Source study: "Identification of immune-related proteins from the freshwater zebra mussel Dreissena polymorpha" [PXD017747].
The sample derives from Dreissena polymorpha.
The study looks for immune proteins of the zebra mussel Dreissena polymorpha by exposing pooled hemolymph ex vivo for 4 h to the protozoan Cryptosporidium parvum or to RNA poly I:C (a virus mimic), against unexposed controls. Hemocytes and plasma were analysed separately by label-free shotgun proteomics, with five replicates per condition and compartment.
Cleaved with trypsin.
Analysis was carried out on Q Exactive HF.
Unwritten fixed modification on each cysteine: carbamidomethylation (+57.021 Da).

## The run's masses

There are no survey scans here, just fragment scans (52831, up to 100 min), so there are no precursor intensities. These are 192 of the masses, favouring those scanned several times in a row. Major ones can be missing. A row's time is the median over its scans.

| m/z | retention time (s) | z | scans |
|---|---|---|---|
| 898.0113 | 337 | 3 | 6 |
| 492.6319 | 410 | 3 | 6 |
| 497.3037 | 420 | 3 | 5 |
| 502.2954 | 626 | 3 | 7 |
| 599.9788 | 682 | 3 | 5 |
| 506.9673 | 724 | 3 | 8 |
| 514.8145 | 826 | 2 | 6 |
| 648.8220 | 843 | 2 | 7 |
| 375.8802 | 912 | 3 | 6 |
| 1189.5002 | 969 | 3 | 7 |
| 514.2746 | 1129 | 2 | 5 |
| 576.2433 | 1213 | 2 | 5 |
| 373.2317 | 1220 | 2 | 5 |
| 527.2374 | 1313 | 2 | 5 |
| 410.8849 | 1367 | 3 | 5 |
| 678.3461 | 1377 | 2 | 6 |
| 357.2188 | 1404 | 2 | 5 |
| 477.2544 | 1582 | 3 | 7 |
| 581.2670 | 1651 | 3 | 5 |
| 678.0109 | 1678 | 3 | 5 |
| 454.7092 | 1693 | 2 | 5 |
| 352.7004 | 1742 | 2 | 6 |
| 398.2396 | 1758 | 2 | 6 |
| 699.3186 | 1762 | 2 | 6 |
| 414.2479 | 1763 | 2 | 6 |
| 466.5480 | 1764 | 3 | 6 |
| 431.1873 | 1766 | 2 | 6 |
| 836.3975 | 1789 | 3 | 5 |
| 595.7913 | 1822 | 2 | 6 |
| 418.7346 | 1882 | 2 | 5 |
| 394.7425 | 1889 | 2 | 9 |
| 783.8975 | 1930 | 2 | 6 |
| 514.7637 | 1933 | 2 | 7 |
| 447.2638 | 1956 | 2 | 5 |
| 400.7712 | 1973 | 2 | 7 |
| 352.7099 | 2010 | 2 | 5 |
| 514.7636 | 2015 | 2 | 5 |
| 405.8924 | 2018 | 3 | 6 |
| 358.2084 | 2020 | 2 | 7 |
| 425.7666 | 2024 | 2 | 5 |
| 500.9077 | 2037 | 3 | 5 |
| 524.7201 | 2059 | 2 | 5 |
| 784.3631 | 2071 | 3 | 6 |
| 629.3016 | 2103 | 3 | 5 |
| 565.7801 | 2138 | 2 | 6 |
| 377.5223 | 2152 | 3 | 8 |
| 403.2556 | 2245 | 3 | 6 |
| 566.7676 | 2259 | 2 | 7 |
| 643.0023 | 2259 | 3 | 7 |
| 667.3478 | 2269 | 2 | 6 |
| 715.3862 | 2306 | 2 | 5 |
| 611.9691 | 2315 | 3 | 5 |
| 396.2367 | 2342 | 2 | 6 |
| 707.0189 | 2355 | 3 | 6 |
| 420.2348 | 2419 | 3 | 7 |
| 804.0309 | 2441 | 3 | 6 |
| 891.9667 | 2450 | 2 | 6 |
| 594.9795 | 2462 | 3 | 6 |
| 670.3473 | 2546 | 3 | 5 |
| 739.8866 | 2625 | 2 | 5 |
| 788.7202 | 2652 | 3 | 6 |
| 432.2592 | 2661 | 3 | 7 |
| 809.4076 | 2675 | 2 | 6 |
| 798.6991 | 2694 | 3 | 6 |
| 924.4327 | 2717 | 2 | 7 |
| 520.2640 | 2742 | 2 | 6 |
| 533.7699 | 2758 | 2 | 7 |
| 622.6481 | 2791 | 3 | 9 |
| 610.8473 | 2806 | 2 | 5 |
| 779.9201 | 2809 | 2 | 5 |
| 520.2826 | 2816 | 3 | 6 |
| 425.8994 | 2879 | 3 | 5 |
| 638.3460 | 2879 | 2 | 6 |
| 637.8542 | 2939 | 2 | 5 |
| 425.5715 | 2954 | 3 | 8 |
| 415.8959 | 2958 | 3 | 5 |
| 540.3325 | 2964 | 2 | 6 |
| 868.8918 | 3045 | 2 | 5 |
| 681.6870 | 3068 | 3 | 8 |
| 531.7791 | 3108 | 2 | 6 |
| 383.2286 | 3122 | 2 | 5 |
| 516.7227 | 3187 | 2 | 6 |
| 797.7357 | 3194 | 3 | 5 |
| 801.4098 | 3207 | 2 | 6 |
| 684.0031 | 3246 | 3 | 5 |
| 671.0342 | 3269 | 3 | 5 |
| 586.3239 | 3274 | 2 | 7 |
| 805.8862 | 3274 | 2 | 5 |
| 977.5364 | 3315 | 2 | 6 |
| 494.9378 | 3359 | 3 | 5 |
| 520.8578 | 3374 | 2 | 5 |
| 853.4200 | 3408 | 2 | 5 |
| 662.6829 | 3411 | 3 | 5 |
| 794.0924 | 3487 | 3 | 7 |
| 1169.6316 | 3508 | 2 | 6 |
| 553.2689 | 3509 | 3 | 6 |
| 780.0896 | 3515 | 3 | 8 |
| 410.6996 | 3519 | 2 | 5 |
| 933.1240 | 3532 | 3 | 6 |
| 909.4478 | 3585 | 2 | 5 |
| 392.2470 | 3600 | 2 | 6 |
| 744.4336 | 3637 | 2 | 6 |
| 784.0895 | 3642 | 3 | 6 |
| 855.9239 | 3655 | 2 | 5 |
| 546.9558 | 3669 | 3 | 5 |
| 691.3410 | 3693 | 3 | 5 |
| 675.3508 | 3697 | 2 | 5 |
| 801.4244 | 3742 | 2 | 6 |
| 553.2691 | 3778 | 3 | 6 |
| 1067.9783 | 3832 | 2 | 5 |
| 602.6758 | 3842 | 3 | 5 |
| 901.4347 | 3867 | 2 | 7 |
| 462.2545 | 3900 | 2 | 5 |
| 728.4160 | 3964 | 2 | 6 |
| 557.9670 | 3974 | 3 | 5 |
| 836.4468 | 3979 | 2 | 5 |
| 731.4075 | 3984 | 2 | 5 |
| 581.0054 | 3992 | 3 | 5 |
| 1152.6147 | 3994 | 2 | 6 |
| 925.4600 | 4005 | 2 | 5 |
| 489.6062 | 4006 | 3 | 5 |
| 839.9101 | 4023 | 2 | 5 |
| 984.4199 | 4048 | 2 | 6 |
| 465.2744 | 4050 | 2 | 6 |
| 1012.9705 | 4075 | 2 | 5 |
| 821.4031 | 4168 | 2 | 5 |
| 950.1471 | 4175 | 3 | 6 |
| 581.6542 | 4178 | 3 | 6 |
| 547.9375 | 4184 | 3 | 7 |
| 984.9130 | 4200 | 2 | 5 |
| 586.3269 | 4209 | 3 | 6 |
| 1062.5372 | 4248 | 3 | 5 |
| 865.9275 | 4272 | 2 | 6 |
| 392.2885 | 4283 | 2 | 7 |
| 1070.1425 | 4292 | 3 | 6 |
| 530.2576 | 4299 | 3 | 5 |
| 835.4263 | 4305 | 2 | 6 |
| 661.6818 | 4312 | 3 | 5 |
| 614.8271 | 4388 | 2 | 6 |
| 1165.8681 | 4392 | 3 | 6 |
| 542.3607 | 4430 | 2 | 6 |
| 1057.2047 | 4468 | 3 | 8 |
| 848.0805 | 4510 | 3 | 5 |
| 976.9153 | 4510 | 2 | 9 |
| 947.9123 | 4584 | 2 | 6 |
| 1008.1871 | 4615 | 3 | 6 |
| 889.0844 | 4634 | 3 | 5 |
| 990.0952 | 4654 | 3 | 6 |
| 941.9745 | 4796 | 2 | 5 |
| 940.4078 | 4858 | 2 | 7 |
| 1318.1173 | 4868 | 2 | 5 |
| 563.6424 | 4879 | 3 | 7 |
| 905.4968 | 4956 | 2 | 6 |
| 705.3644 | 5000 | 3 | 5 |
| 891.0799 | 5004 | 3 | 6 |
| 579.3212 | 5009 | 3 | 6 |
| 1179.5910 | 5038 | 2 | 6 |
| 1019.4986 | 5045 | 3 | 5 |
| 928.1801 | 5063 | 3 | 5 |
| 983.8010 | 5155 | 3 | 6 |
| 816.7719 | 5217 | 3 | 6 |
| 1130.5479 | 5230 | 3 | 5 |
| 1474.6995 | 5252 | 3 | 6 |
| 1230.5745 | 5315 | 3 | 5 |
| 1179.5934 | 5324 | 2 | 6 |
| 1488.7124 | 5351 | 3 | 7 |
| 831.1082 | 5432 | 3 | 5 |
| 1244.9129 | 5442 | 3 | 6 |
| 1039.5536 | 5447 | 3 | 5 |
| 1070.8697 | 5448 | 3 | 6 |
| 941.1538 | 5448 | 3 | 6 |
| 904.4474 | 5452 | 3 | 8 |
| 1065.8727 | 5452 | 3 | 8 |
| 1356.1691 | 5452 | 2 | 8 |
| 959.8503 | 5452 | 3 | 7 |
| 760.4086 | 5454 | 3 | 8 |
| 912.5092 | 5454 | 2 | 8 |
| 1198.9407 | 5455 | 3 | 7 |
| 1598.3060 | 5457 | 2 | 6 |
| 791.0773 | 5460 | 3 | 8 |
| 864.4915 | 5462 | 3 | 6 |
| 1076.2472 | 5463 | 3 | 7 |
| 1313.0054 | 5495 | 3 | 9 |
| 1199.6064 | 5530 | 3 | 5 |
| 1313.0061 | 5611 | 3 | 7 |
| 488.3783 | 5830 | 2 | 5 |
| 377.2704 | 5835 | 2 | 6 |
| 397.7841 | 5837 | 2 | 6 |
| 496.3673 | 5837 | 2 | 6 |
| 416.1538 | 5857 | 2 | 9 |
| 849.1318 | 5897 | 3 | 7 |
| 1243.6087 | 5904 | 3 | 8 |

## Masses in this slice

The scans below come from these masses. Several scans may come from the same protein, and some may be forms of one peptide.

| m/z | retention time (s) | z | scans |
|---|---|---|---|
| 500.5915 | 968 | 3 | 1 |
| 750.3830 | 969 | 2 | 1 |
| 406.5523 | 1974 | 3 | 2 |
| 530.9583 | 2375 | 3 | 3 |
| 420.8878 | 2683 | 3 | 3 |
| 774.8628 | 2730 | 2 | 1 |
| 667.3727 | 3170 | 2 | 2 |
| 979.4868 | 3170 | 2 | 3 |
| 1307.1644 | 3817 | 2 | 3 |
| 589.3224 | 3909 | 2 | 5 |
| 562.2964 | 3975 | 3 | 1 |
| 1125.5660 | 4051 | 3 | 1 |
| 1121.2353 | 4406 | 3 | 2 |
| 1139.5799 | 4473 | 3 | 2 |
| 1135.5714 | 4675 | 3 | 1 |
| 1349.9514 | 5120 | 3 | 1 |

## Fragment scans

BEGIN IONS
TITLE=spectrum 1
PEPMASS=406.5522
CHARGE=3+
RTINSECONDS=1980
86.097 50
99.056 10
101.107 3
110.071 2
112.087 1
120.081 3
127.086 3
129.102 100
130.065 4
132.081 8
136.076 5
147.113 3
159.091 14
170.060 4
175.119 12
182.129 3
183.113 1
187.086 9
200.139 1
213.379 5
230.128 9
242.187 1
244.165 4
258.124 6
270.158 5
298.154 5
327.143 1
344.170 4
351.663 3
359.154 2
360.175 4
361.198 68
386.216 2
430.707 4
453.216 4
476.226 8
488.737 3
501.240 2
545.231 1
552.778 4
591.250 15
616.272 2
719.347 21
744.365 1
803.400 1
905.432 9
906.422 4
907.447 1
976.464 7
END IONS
Sequence: IKAWKDDWR
Confidence in the match: 0.99
From: Jacalin-type lectin domain-containing protein (DPMN_032081, A0A9D4M163)
Matched peaks:
y1: 175.119
y2: 361.198
y3: 476.226
y4: 591.250
y5: 719.347
y5^2+: 360.175
y6: 905.432
y6^2+: 453.216
y7: 976.464
y7^2+: 488.737
y8^2+: 552.778
b2: 242.187
y2-NH3: 344.170
y5-NH3^2+: 351.663
int(KA): 200.139
int(AW-CO): 230.128
int(AW): 258.124
int(KDD): 359.154
int(KAW): 386.216
int(WKDD): 545.231
Imm-L/I: 86.097
Imm-K: 101.107
Imm-R-NH3: 112.087
Imm-W: 159.091

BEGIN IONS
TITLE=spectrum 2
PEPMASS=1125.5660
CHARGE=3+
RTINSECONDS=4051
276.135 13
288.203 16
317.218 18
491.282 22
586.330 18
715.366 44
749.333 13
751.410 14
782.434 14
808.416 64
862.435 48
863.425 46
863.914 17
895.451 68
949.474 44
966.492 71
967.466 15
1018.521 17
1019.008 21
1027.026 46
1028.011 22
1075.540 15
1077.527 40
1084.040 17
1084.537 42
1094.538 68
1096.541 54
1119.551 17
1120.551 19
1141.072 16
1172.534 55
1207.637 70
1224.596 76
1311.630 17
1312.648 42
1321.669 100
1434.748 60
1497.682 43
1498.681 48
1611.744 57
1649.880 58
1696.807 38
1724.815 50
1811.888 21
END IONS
Sequence: RTGSLAEFSFQSGENISKLNIQASGPYSSVAK via the M+1 peak
Confidence in the match: 0.35
Also possible: RTGSLAEFSFQSGENISKLN[Deamidated]IQASGPYSSVAK 0.20; RTGSLAEFSFQSGEN[Deamidated]ISKLNIQASGPYSSVAK 0.10
From: Jacalin-type lectin domain-containing protein (DPMN_032081, A0A9D4M163), if the peptide is right
Matched peaks, taking the likeliest candidate:
y3: 317.218
y5: 491.282
y7: 751.410
y8: 808.416
y9: 895.451
y10: 966.492
y11: 1094.538
y12: 1207.637
y13: 1321.669
y14: 1434.748
y16: 1649.880
y21^2+: 1075.540
b6: 586.330
b7: 715.366
b8: 862.435
b9: 949.474
b10: 1096.541
b11: 1224.596
b12: 1311.630
b14: 1497.682
b15: 1611.744
b16: 1724.815
b17: 1811.888
b19^2+: 1027.026
b20^2+: 1084.040
y11-NH3: 1077.527
b19-NH3^2+: 1018.521
prec-NH3^3+: 1119.551
int(FQ): 276.135
b20^2+ 13C: 1084.537
b14 13C: 1498.681

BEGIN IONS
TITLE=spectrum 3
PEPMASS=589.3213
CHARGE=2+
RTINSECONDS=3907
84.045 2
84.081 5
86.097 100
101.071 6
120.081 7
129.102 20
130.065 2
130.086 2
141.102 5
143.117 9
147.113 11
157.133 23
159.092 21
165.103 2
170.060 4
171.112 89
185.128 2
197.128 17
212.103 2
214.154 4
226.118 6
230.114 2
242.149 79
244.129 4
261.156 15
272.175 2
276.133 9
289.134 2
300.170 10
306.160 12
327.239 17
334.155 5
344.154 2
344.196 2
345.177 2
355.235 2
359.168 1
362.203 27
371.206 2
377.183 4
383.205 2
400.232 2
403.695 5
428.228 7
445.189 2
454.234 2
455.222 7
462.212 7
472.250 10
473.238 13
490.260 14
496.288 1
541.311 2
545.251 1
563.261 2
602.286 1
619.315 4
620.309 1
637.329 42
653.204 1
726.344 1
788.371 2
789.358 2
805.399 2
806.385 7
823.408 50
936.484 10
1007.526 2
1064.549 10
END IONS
Sequence: LGAIWFQTNK
Confidence in the match: 0.99
From: Jacalin-type lectin domain-containing protein (DPMN_032081, A0A9D4M163)
Matched peaks:
y1: 147.113
y2: 261.156
y3: 362.203
y4: 490.260
y5: 637.329
y6: 823.408
y7: 936.484
y8: 1007.526
y9: 1064.549
b2: 171.112
b3: 242.149
b4: 355.235
b5: 541.311
y1-H2O: 129.102
y1-NH3: 130.086
y2-NH3: 244.129
y3-H2O: 344.196
y3-NH3: 345.177
y4-H2O: 472.250
y4-NH3: 473.238
y5-H2O: 619.315
y6-H2O: 805.399
y6-NH3: 806.385
y6-NH3^2+: 403.695
a2: 143.117
a3: 214.154
a4: 327.239
int(AI-CO): 157.133
int(AI): 185.128
int(QT-H2O): 212.103
int(QT): 230.114
int(IW-CO): 272.175
int(FQ): 276.133
int(IW): 300.170
int(WF-CO): 306.160
int(WF): 334.155
int(QTN): 344.154
int(FQT-H2O): 359.168
int(AIW): 371.206
int(FQT): 377.183
int(GAIW): 428.228
int(WFQ): 462.212
int(WFQT): 563.261
Imm-Q-NH3: 84.045
Imm-K-NH3: 84.081
Imm-L/I: 86.097
Imm-Q: 101.071
Imm-F: 120.081
Imm-W: 159.092

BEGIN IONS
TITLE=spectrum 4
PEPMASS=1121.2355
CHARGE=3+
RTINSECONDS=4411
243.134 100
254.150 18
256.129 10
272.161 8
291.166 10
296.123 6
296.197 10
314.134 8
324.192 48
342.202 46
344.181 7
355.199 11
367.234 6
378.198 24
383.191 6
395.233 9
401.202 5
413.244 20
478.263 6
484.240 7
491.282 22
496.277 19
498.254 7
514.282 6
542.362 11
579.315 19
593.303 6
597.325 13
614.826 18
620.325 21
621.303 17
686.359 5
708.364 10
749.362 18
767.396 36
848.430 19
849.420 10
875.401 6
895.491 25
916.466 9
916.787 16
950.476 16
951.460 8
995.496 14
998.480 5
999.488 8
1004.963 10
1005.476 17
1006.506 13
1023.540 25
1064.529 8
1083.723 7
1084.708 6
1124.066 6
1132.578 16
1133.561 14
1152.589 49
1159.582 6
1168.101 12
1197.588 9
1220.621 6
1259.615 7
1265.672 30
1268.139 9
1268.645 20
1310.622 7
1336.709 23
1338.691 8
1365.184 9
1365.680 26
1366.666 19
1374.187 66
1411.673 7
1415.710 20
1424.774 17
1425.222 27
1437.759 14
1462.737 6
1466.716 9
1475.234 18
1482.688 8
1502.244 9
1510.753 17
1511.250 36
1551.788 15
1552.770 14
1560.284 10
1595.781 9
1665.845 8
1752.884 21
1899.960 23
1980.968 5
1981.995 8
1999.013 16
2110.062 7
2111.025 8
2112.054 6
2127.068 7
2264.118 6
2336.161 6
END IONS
Sequence: EIVATTPDTVAHQVFSNNTAIEQKFELSGSK
Confidence in the match: 0.99
From: Jacalin-type lectin domain-containing protein (DPMN_032081, A0A9D4M163)
Matched peaks:
y3: 291.166
y4: 378.198
y5: 491.282
y6: 620.325
y7: 767.396
y8: 895.491
y9: 1023.540
y10: 1152.589
y11: 1265.672
y12: 1336.709
y13: 1437.759
y14: 1551.788
y15: 1665.845
y16: 1752.884
y17: 1899.960
y17^2+: 950.476
y18: 1999.013
y19: 2127.068
y20: 2264.118
y20^2+: 1132.578
y23^2+: 1268.139
y25^2+: 1374.187
y27^2+: 1475.234
y28^2+: 1510.753
y29^2+: 1560.284
b2: 243.134
b3: 342.202
b4: 413.244
b5: 514.282
y18-NH3: 1981.995
y19-NH3: 2110.062
y20-NH3^2+: 1124.066
y21-NH3^2+: 1159.582
y25-H2O^2+: 1365.184
y25-NH3^2+: 1365.680
y26-H2O^2+: 1415.710
y27-NH3^2+: 1466.716
y28-NH3^2+: 1502.244
b3-H2O: 324.192
b4-H2O: 395.233
b5-H2O: 496.277
b6-H2O: 597.325
int(VAT-H2O): 254.150
int(VAT): 272.161
int(TPD-H2O): 296.123
int(TPD): 314.134
int(PDTVA): 484.240
int(PDTVAH): 621.303
y23^2+ 13C: 1268.645
y28^2+ 13C: 1511.250

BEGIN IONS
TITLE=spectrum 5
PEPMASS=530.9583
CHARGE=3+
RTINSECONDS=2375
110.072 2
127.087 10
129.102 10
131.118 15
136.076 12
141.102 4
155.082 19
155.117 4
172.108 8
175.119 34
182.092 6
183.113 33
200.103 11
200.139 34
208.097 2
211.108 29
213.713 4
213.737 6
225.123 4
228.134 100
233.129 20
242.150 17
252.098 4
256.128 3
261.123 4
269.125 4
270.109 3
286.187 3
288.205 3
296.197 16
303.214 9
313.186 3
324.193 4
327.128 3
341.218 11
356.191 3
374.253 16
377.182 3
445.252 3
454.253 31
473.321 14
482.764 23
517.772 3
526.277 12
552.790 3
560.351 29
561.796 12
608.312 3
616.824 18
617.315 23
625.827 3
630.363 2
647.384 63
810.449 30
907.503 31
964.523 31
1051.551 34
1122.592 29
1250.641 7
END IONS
Sequence: LNIQASGPYSSVAKR
Confidence in the match: 0.99
From: Jacalin-type lectin domain-containing protein (DPMN_032081, A0A9D4M163)
Matched peaks:
y1: 175.119
y2: 303.214
y3: 374.253
y4: 473.321
y5: 560.351
y6: 647.384
y6^2+: 324.193
y7: 810.449
y8: 907.503
y8^2+: 454.253
y9: 964.523
y9^2+: 482.764
y10: 1051.551
y10^2+: 526.277
y11: 1122.592
y11^2+: 561.796
y12: 1250.641
y12^2+: 625.827
b2: 228.134
b3: 341.218
y2-NH3: 286.187
y6-NH3: 630.363
y8-H2O^2+: 445.252
y10-NH3^2+: 517.772
y11-H2O^2+: 552.790
y12-H2O^2+: 616.824
y12-NH3^2+: 617.315
b2-NH3: 211.108
a2: 200.139
int(GP-CO): 127.087
int(GP): 155.082
int(QA-CO): 172.108
int(QA): 200.103
int(PY-CO): 233.129
int(IQ): 242.150
int(PY): 261.123
int(IQA): 313.186
int(NIQ): 356.191
Imm-Y: 136.076

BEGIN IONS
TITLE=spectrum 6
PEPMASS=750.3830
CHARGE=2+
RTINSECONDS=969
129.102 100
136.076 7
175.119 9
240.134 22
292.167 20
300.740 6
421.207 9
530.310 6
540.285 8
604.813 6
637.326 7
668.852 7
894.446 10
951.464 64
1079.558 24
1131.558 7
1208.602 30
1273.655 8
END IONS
Sequence: YKEKGSYNGLNAR
Confidence in the match: 0.99
From: Jacalin-type lectin domain-containing protein (DPMN_032081, A0A9D4M163)
Matched peaks:
y1: 175.119
y5: 530.310
y8: 894.446
y9: 951.464
y10: 1079.558
y10^2+: 540.285
y11: 1208.602
y11^2+: 604.813
y12^2+: 668.852
b2: 292.167
b3: 421.207
Imm-Y: 136.076

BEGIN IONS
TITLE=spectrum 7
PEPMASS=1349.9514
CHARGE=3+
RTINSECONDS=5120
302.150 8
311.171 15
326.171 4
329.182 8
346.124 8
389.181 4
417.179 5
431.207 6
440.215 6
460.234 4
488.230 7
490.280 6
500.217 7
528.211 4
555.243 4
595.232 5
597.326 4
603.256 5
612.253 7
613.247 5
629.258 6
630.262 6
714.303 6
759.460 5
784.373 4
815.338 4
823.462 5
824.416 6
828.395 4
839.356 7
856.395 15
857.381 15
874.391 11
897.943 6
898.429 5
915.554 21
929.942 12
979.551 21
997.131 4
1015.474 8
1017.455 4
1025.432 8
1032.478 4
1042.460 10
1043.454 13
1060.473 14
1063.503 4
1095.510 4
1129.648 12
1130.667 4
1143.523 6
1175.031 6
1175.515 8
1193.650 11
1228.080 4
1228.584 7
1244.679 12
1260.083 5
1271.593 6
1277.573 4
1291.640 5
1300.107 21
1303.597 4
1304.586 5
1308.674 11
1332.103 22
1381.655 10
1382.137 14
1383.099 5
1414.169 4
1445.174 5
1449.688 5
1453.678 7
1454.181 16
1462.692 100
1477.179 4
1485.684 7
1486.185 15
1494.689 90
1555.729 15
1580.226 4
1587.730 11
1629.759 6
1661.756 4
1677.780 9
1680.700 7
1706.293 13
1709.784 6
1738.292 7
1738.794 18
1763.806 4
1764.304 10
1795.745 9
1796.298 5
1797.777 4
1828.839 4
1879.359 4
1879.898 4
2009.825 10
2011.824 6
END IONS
Sequence: NLTEDGPFWPEVGSGICCGIFGSSGDDVDRLGFAM[Oxidation]LR
Confidence in the match: 0.90
From: Jacalin-type lectin domain-containing protein (DPMN_032081, A0A9D4M163)
Matched peaks:
y7: 823.462
y8: 979.551
y8^2+: 490.280
y10: 1193.650
y10^2+: 597.326
y11: 1308.674
y14^2+: 784.373
y16^2+: 856.395
y17^2+: 929.942
y21^2+: 1175.031
y23^2+: 1260.083
y24^2+: 1303.597
y25^2+: 1332.103
y26^2+: 1381.655
y28^2+: 1494.689
y29^2+: 1587.730
y31^2+: 1709.784
y32^2+: 1738.292
b3: 329.182
b8: 874.391
b9: 1060.473
y8-CH4SO: 915.554
y10-CH4SO: 1129.648
y11-CH4SO: 1244.679
y11-NH3: 1291.640
y13-H2O: 1462.692
y17-CH4SO^2+: 897.943
y23-CH4SO^2+: 1228.080
y24-CH4SO^2+: 1271.593
y25-CH4SO^2+: 1300.107
y28-H2O^2+: 1485.684
y28-NH3^2+: 1486.185
y29-CH4SO^2+: 1555.729
y31-CH4SO^2+: 1677.780
y32-CH4SO^2+: 1706.293
b3-H2O: 311.171
b4-H2O: 440.215
b5-H2O: 555.243
b6-H2O: 612.253
b6-NH3: 613.247
b8-NH3: 857.381
b9-H2O: 1042.460
b9-NH3: 1043.454
a9: 1032.478
int(GPF): 302.150
int(PEV): 326.171
int(TED): 346.124
int(DGPF): 417.179
int(PFW): 431.207
int(GPFW): 488.230
y23-CH4SO^2+ 13C: 1228.584
y32^2+ 13C: 1738.794

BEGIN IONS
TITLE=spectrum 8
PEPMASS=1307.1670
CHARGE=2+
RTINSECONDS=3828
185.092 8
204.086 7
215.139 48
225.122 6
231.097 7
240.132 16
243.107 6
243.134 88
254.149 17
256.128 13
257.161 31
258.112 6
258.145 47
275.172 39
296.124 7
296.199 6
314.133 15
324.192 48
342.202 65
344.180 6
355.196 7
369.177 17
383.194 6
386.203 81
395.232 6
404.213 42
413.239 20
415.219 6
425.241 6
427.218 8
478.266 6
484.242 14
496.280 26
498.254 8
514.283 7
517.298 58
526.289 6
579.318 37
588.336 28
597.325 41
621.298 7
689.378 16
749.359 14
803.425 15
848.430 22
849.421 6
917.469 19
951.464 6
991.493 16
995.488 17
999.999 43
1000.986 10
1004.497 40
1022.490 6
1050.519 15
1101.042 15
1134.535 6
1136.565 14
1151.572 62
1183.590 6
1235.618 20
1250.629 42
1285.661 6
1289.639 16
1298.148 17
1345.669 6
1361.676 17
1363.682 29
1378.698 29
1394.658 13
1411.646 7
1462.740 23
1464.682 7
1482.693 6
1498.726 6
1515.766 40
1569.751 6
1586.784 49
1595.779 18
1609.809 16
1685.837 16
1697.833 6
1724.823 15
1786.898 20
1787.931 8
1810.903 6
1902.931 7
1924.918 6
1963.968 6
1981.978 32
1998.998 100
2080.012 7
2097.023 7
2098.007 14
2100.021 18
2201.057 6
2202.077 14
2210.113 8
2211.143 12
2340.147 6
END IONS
Against scan 4, this peptide measures about 748.37 Da lighter. The peaks in common include scan 4's b2, b3, b4 and b5. Shifted by that mass: that scan's y9 to 275.172 (y2 here), y10 to 404.213 (y3 here), y11 to 517.298 (y4 here), y12 to 588.336 (y5 here), y13 to 689.378 (y6 here).
Sequence: EIVATTPDTVAHQVFSNNTAIEQK
Confidence in the match: 0.99
From: Jacalin-type lectin domain-containing protein (DPMN_032081, A0A9D4M163)
Matched peaks:
y2: 275.172
y3: 404.213
y4: 517.298
y5: 588.336
y6: 689.378
y7: 803.425
y8: 917.469
y9: 1004.497
y10: 1151.572
y11: 1250.629
y12: 1378.698
y13: 1515.766
y14: 1586.784
y15: 1685.837
y16: 1786.898
y17^2+: 951.464
y18: 1998.998
y18^2+: 999.999
y19: 2100.021
y19^2+: 1050.519
y20: 2201.057
y20^2+: 1101.042
y21^2+: 1136.565
b2: 243.134
b3: 342.202
b4: 413.239
b5: 514.283
b12: 1235.618
b13: 1363.682
b14: 1462.740
b15: 1609.809
b17: 1810.903
b18: 1924.918
b20: 2097.023
b21: 2210.113
y2-H2O: 257.161
y2-NH3: 258.145
y3-H2O: 386.203
y10-NH3: 1134.535
y12-NH3: 1361.676
y13-NH3: 1498.726
y14-NH3: 1569.751
y18-NH3: 1981.978
y18-NH3^2+: 991.493
b2-H2O: 225.122
b3-H2O: 324.192
b4-H2O: 395.232
b5-H2O: 496.280
b6-H2O: 597.325
b13-H2O: 1345.669
b20-NH3: 2080.012
a2: 215.139
prec-H2O^2+: 1298.148
int(TPD-H2O): 296.124
int(TPD): 314.133
int(TAIE): 415.219
int(PDTVA): 484.242
int(PDTVAH): 621.298
y20 13C: 2202.077

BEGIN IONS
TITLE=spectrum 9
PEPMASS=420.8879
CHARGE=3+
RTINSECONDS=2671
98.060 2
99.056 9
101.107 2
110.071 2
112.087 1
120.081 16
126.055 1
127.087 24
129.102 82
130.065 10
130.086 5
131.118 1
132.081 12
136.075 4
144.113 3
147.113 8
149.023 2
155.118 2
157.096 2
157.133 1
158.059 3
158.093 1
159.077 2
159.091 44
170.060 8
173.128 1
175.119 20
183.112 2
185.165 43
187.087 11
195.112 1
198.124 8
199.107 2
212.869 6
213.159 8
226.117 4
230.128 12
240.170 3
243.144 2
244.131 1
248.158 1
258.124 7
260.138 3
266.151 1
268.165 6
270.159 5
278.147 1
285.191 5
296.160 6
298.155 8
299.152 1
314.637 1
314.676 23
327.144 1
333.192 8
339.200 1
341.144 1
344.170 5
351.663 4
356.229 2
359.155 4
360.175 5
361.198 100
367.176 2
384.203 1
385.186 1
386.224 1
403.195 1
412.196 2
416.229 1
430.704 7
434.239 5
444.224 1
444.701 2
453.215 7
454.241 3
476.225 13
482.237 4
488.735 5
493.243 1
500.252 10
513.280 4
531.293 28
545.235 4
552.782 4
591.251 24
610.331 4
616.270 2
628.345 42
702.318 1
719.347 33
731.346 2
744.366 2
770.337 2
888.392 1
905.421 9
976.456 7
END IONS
Against scan 1, the neutral mass is about 43.01 Da heavier. Recurring here: that scan's y4, y5, y5^2+, y6, y6^2+, y7, y7^2+ and y8^2+. Shifted by that mass: scan 1's b2 to 285.191.
Sequence: [Carbamyl]-IKAWKDDWR
Confidence in the match: 0.75
Also possible: IK[Carbamyl]AWKDDWR 0.15
From: Jacalin-type lectin domain-containing protein (DPMN_032081, A0A9D4M163)
Matched peaks, taking the likeliest candidate:
y1: 175.119
y2: 361.198
y3: 476.225
y4: 591.251
y5: 719.347
y5^2+: 360.175
y6: 905.421
y6^2+: 453.215
y7: 976.456
y7^2+: 488.735
y8^2+: 552.782
b1: 157.096
b2: 285.191
b3: 356.229
y1-NH3: 158.093
y2-NH3: 344.170
y5-NH3: 702.318
y5-NH3^2+: 351.663
y6-NH3: 888.392
y6-NH3^2+: 444.701
b2-NH3: 268.165
b3-NH3: 339.200
a1: 129.102
int(AW-CO): 230.128
int(KD): 244.131
int(AW): 258.124
int(KDD): 359.155
int(WKDD): 545.235
Imm-K: 101.107
Imm-R-NH3: 112.087
Imm-W: 159.091

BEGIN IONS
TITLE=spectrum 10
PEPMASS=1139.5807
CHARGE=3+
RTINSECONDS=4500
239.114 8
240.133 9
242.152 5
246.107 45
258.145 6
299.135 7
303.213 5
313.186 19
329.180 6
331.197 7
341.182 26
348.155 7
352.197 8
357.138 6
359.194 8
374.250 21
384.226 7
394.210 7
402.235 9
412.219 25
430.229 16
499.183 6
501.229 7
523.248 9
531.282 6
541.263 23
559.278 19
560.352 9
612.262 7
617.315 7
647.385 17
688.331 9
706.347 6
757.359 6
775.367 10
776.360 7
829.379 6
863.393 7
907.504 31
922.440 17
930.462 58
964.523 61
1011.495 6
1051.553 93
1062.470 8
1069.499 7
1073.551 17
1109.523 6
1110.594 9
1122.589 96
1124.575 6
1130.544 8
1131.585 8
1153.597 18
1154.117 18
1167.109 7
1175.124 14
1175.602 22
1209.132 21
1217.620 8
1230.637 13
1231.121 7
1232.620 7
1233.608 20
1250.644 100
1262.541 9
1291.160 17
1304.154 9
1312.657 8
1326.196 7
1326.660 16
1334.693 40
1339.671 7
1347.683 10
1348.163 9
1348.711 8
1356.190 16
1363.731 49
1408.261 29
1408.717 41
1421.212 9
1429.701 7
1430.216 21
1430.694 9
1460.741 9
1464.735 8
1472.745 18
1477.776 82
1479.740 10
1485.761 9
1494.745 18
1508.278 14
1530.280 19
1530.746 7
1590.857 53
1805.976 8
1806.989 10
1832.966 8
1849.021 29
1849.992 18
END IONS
Against scan 5, the neutral mass is about 1825.87 Da heavier. Shared peaks include that scan's y3, y5, y6, y8, y9, y10, y11 and y12.
Sequence: TGSLAEFSFQSGENISK[Carbamyl]LNIQASGPYSSVAKR
Confidence in the match: 0.85
From: Jacalin-type lectin domain-containing protein (DPMN_032081, A0A9D4M163)
Matched peaks:
y2: 303.213
y3: 374.250
y5: 560.352
y6: 647.385
y8: 907.504
y9: 964.523
y10: 1051.553
y11: 1122.589
y12: 1250.644
y13: 1363.731
y14: 1477.776
y15: 1590.857
y17: 1849.021
y21^2+: 1131.585
y22^2+: 1175.124
y24^2+: 1312.657
y25^2+: 1356.190
y26^2+: 1429.701
b3: 246.107
b4: 359.194
b5: 430.229
b6: 559.278
b7: 706.347
b25^2+: 1304.154
y12-H2O: 1232.620
y12-NH3: 1233.608
y12-NH3^2+: 617.315
y14-NH3: 1460.741
y23-NH3^2+: 1230.637
y25-NH3^2+: 1347.683
y26-NH3^2+: 1421.212
y27-NH3^2+: 1485.761
b4-H2O: 341.182
b5-H2O: 412.219
b6-H2O: 541.263
b7-H2O: 688.331
b8-H2O: 775.367
b9-H2O: 922.440
a4: 331.197
a5: 402.235
int(GSL-H2O): 240.133
int(IQ): 242.152
int(GSL): 258.145
int(IQA): 313.186
int(GSLA): 329.180
int(AEF): 348.155

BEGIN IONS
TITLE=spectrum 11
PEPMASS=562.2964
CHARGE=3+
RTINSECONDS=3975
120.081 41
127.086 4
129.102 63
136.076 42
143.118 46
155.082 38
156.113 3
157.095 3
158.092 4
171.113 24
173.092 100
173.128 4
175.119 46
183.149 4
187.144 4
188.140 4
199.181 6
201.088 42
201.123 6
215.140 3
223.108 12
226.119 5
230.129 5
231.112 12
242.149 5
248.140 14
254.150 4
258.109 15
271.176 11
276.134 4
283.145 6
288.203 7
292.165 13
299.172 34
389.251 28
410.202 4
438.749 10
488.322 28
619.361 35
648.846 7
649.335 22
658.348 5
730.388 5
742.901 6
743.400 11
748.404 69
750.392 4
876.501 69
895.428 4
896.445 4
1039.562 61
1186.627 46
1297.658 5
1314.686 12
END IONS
Sequence: AEGLQFYKEMVTIR
Confidence in the match: 0.99
From: Uncharacterized protein (DPMN_043276, A0A9D4HXS9)
Matched peaks:
y1: 175.119
y2: 288.203
y3: 389.251
y4: 488.322
y5: 619.361
y6: 748.404
y7: 876.501
y7^2+: 438.749
y8: 1039.562
y9: 1186.627
y10: 1314.686
y12^2+: 742.901
b2: 201.088
b3: 258.109
y1-NH3: 158.092
y2-NH3: 271.176
y6-H2O: 730.388
y10-NH3: 1297.658
y10-H2O^2+: 648.846
y10-NH3^2+: 649.335
a2: 173.092
int(GL-CO): 143.118
int(GL): 171.113
int(VT-CO): 173.128
int(TI-CO): 187.144
int(VT): 201.123
int(TI): 215.140
int(LQ): 242.149
int(QF-CO): 248.140
int(QF): 276.134
int(YK): 292.165
int(GLQ): 299.172
Imm-F: 120.081
Imm-Y: 136.076

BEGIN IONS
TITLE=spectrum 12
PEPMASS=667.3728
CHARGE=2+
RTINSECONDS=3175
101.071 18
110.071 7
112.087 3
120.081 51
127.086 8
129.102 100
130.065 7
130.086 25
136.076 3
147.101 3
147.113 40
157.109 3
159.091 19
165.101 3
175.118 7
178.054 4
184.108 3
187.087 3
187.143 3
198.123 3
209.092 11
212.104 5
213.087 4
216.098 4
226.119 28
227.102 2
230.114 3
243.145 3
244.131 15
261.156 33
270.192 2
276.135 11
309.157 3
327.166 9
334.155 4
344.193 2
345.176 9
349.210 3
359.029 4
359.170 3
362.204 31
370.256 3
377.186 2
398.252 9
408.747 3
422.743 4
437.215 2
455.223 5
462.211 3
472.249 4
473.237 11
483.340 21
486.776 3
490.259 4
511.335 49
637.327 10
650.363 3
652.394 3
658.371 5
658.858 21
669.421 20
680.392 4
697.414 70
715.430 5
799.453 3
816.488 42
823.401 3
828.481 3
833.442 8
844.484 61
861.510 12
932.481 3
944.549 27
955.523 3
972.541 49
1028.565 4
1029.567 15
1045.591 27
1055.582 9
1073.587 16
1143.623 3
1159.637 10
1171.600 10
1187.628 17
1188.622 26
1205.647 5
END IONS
Against scan 3, this peptide measures about 156.10 Da heavier. Shared peaks include scan 3's y1, y2, y3, y4, y5 and y6. Moved by the same mass: scan 3's b3 to 398.252 (b4 here), b4 to 511.335 (b5 here), b5 to 697.414 (b6 here).
Sequence: RLGAIWFQTNK
Confidence in the match: 0.99
From: Jacalin-type lectin domain-containing protein (DPMN_032081, A0A9D4M163)
Matched peaks:
y1: 147.113
y2: 261.156
y3: 362.204
y4: 490.259
y5: 637.327
y6: 823.401
b2: 270.192
b4: 398.252
b5: 511.335
b6: 697.414
b6^2+: 349.210
b7: 844.484
b7^2+: 422.743
b8: 972.541
b8^2+: 486.776
b9: 1073.587
b10: 1187.628
y1-H2O: 129.102
y1-NH3: 130.086
y2-H2O: 243.145
y2-NH3: 244.131
y3-H2O: 344.193
y3-NH3: 345.176
y4-H2O: 472.249
y4-NH3: 473.237
y10-H2O: 1159.637
b6-NH3: 680.392
b8-NH3: 955.523
b9-H2O: 1055.582
a4: 370.256
a5: 483.340
a6: 669.421
a7: 816.488
a8: 944.549
a9: 1045.591
prec-H2O^2+: 658.371
prec-NH3^2+: 658.858
int(QT-H2O): 212.104
int(TN): 216.098
int(QT): 230.114
int(FQ): 276.135
int(WF): 334.155
int(WFQ): 462.211
Imm-Q: 101.071
Imm-R-NH3: 112.087
Imm-F: 120.081
Imm-W: 159.091

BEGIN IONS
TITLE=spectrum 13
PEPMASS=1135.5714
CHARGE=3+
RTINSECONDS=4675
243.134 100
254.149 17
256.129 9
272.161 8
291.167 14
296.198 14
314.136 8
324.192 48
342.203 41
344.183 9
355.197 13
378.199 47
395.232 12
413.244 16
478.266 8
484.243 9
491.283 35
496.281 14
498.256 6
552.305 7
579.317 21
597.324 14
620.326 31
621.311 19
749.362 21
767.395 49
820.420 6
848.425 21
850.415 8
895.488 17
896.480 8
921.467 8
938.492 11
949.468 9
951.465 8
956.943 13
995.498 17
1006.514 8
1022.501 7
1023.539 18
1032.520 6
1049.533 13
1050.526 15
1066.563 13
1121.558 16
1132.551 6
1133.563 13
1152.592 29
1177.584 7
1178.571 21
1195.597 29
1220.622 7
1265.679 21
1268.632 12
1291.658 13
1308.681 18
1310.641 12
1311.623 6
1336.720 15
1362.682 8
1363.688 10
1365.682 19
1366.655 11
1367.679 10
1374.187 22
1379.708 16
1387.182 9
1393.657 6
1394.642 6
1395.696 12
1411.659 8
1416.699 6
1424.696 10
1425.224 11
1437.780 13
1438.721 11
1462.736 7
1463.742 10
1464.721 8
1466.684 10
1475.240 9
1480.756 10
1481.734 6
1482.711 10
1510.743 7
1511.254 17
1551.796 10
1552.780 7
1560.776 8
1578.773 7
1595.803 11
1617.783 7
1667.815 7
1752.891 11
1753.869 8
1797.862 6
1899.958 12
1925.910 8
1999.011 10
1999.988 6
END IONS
Sequence: no reliable match

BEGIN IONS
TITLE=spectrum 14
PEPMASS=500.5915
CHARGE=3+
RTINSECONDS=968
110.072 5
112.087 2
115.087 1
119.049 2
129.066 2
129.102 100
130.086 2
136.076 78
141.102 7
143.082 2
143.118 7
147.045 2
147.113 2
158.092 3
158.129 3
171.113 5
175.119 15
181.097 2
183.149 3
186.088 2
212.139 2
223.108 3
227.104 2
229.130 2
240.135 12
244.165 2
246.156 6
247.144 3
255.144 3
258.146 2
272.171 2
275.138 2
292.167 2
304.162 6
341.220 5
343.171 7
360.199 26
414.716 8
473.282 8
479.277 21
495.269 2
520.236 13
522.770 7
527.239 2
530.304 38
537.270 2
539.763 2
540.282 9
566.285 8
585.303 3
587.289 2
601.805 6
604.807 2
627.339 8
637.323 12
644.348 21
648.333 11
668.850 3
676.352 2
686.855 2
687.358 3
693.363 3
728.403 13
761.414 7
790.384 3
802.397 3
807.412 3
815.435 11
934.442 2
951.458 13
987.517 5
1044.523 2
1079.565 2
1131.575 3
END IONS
The same neutral mass as scan 6, at another charge and at about the same time. The peaks in common include that scan's b2, y1, y5, y9, y10, y10^2+, y11^2+ and y12^2+.
Sequence: YKEKGSYNGLNAR
Confidence in the match: 0.99
From: Jacalin-type lectin domain-containing protein (DPMN_032081, A0A9D4M163)
Matched peaks:
y1: 175.119
y2: 246.156
y3: 360.199
y4: 473.282
y5: 530.304
y6: 644.348
y7: 807.412
y9: 951.458
y10: 1079.565
y10^2+: 540.282
y11^2+: 604.807
y12^2+: 668.850
b2: 292.167
b6: 693.363
y1-NH3: 158.092
y2-NH3: 229.130
y3-NH3: 343.171
y7-NH3: 790.384
y9-NH3: 934.442
b2-NH3: 275.138
int(GL-CO): 143.118
int(GL): 171.113
int(NA): 186.088
int(KE-H2O): 240.135
int(KE): 258.146
Imm-R-NH3: 112.087
Imm-Y: 136.076

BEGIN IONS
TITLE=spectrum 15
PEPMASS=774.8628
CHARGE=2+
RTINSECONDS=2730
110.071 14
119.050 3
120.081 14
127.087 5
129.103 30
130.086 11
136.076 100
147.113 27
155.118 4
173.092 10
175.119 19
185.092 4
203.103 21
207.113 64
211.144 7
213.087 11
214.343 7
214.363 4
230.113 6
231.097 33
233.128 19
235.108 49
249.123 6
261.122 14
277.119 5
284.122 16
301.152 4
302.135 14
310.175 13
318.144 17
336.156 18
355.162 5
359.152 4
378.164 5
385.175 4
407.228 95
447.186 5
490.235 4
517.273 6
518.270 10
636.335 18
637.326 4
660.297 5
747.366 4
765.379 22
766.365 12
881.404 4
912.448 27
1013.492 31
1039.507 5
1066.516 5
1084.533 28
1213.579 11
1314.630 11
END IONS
Sequence: YATEATFETQPYK
Confidence in the match: 0.99
From: Uncharacterized protein (DPMN_043276, A0A9D4HXS9)
Matched peaks:
y1: 147.113
y2: 310.175
y3: 407.228
y5: 636.335
y6: 765.379
y7: 912.448
y8: 1013.492
y9: 1084.533
y10: 1213.579
y11: 1314.630
b2: 235.108
b3: 336.156
y1-H2O: 129.103
y1-NH3: 130.086
y4-H2O: 517.273
y6-H2O: 747.366
y9-H2O: 1066.516
b3-H2O: 318.144
b4-H2O: 447.186
a2: 207.113
int(AT): 173.092
int(TE-CO): 203.103
int(TE-H2O): 213.087
int(TQ): 230.113
int(TE): 231.097
int(PY-CO): 233.128
int(TF): 249.123
int(PY): 261.122
int(FE): 277.119
int(ATE-H2O): 284.122
int(ATE): 302.135
int(TFE): 378.164
Imm-F: 120.081
Imm-Y: 136.076

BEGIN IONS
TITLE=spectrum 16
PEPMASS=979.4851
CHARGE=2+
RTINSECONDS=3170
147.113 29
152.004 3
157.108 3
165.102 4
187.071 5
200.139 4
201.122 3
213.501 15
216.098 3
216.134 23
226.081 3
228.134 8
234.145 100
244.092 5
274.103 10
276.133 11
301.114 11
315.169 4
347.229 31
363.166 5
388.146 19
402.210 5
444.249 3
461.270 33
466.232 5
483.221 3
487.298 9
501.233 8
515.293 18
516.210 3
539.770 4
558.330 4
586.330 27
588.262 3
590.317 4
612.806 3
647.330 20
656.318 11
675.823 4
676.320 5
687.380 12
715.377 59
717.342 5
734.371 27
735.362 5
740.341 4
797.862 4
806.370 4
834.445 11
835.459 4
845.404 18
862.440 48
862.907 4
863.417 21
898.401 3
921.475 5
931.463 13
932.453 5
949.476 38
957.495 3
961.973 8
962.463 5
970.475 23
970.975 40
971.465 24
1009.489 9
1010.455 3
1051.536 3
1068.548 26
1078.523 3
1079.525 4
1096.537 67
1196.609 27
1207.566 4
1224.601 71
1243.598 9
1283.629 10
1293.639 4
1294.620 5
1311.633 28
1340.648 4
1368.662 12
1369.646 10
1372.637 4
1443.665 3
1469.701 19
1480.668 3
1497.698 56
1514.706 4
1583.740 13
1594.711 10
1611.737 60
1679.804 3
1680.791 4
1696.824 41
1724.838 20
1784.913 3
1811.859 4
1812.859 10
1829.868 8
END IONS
Sequence: RTGSLAEFSFQSGENISK
Confidence in the match: 0.99
From: Jacalin-type lectin domain-containing protein (DPMN_032081, A0A9D4M163)
Matched peaks:
y1: 147.113
y2: 234.145
y3: 347.229
y4: 461.270
y5: 590.317
y6: 647.330
y7: 734.371
y9: 1009.489
y11: 1243.598
y12: 1372.637
y13: 1443.665
b4: 402.210
b5: 515.293
b6: 586.330
b7: 715.377
b8: 862.440
b9: 949.476
b10: 1096.537
b11: 1224.601
b11^2+: 612.806
b12: 1311.633
b12^2+: 656.318
b13: 1368.662
b14: 1497.698
b15: 1611.737
b15^2+: 806.370
b16: 1724.838
b16^2+: 862.907
b17: 1811.859
y2-H2O: 216.134
y4-NH3: 444.249
y7-NH3: 717.342
b8-NH3: 845.404
b9-H2O: 931.463
b9-NH3: 932.453
b9-H2O^2+: 466.232
b10-H2O: 1078.523
b10-NH3: 1079.525
b10-H2O^2+: 539.770
b11-NH3: 1207.566
b12-H2O: 1293.639
b12-NH3: 1294.620
b13-H2O^2+: 675.823
b13-NH3^2+: 676.320
b14-NH3: 1480.668
b14-H2O^2+: 740.341
b15-NH3: 1594.711
b15-NH3^2+: 797.862
a5: 487.298
a7: 687.380
a8: 834.445
a9: 921.475
a10: 1068.548
a11: 1196.609
a14: 1469.701
a15: 1583.740
a16: 1696.824
prec-H2O^2+: 970.475
prec-NH3^2+: 970.975
int(GE): 187.071
int(NI-CO): 200.139
int(SL): 201.122
int(QS): 216.098
int(EN-H2O): 226.081
int(NI): 228.134
int(EN): 244.092
int(SGE): 274.103
int(FQ): 276.133
int(GEN): 301.114
int(SFQ): 363.166
int(SGEN): 388.146

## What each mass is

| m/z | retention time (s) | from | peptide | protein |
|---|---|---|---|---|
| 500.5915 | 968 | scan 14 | YKEKGSYNGLNAR | Jacalin-type lectin domain-containing protein (A0A9D4M163) |
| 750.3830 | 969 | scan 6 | YKEKGSYNGLNAR | Jacalin-type lectin domain-containing protein (A0A9D4M163) |
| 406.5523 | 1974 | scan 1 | IKAWKDDWR | Jacalin-type lectin domain-containing protein (A0A9D4M163) |
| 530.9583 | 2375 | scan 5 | LNIQASGPYSSVAKR | Jacalin-type lectin domain-containing protein (A0A9D4M163) |
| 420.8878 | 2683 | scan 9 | [Carbamyl]-IKAWKDDWR (site uncertain) | Jacalin-type lectin domain-containing protein (A0A9D4M163) |
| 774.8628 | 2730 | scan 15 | YATEATFETQPYK | Uncharacterized protein (A0A9D4HXS9) |
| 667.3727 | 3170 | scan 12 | RLGAIWFQTNK | Jacalin-type lectin domain-containing protein (A0A9D4M163) |
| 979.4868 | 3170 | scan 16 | RTGSLAEFSFQSGENISK | Jacalin-type lectin domain-containing protein (A0A9D4M163) |
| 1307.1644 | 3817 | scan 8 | EIVATTPDTVAHQVFSNNTAIEQK | Jacalin-type lectin domain-containing protein (A0A9D4M163) |
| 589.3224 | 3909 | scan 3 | LGAIWFQTNK | Jacalin-type lectin domain-containing protein (A0A9D4M163) |
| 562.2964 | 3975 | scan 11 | AEGLQFYKEMVTIR | Uncharacterized protein (A0A9D4HXS9) |
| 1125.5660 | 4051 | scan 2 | RTGSLAEFSFQSGENISKLNIQASGPYSSVAK via the M+1 peak (only a guess) | Jacalin-type lectin domain-containing protein (A0A9D4M163), if the peptide is right |
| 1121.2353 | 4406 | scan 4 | EIVATTPDTVAHQVFSNNTAIEQKFELSGSK | Jacalin-type lectin domain-containing protein (A0A9D4M163) |
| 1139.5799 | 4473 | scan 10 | TGSLAEFSFQSGENISK[Carbamyl]LNIQASGPYSSVAKR | Jacalin-type lectin domain-containing protein (A0A9D4M163) |
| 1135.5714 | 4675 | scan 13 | unknown | - |
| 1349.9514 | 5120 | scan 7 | NLTEDGPFWPEVGSGICCGIFGSSGDDVDRLGFAM[Oxidation]LR | Jacalin-type lectin domain-containing protein (A0A9D4M163) |

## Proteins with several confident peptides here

- Scans 1, 3, 4, 5, 6, 7, 8, 9, 10, 12, 14 and 16: 10 peptides of Jacalin-type lectin domain-containing protein (DPMN_032081, A0A9D4M163). These scans cover residues 72-80, 99-131, 133-143, 153-189, 207-237 and 338-350 of its 365 residues. Scan 2 may belong here too.
- Scans 11 and 15: 2 peptides of Uncharacterized protein (DPMN_043276, A0A9D4HXS9). These scans cover residues 27-39 and 56-69 of its 102 residues.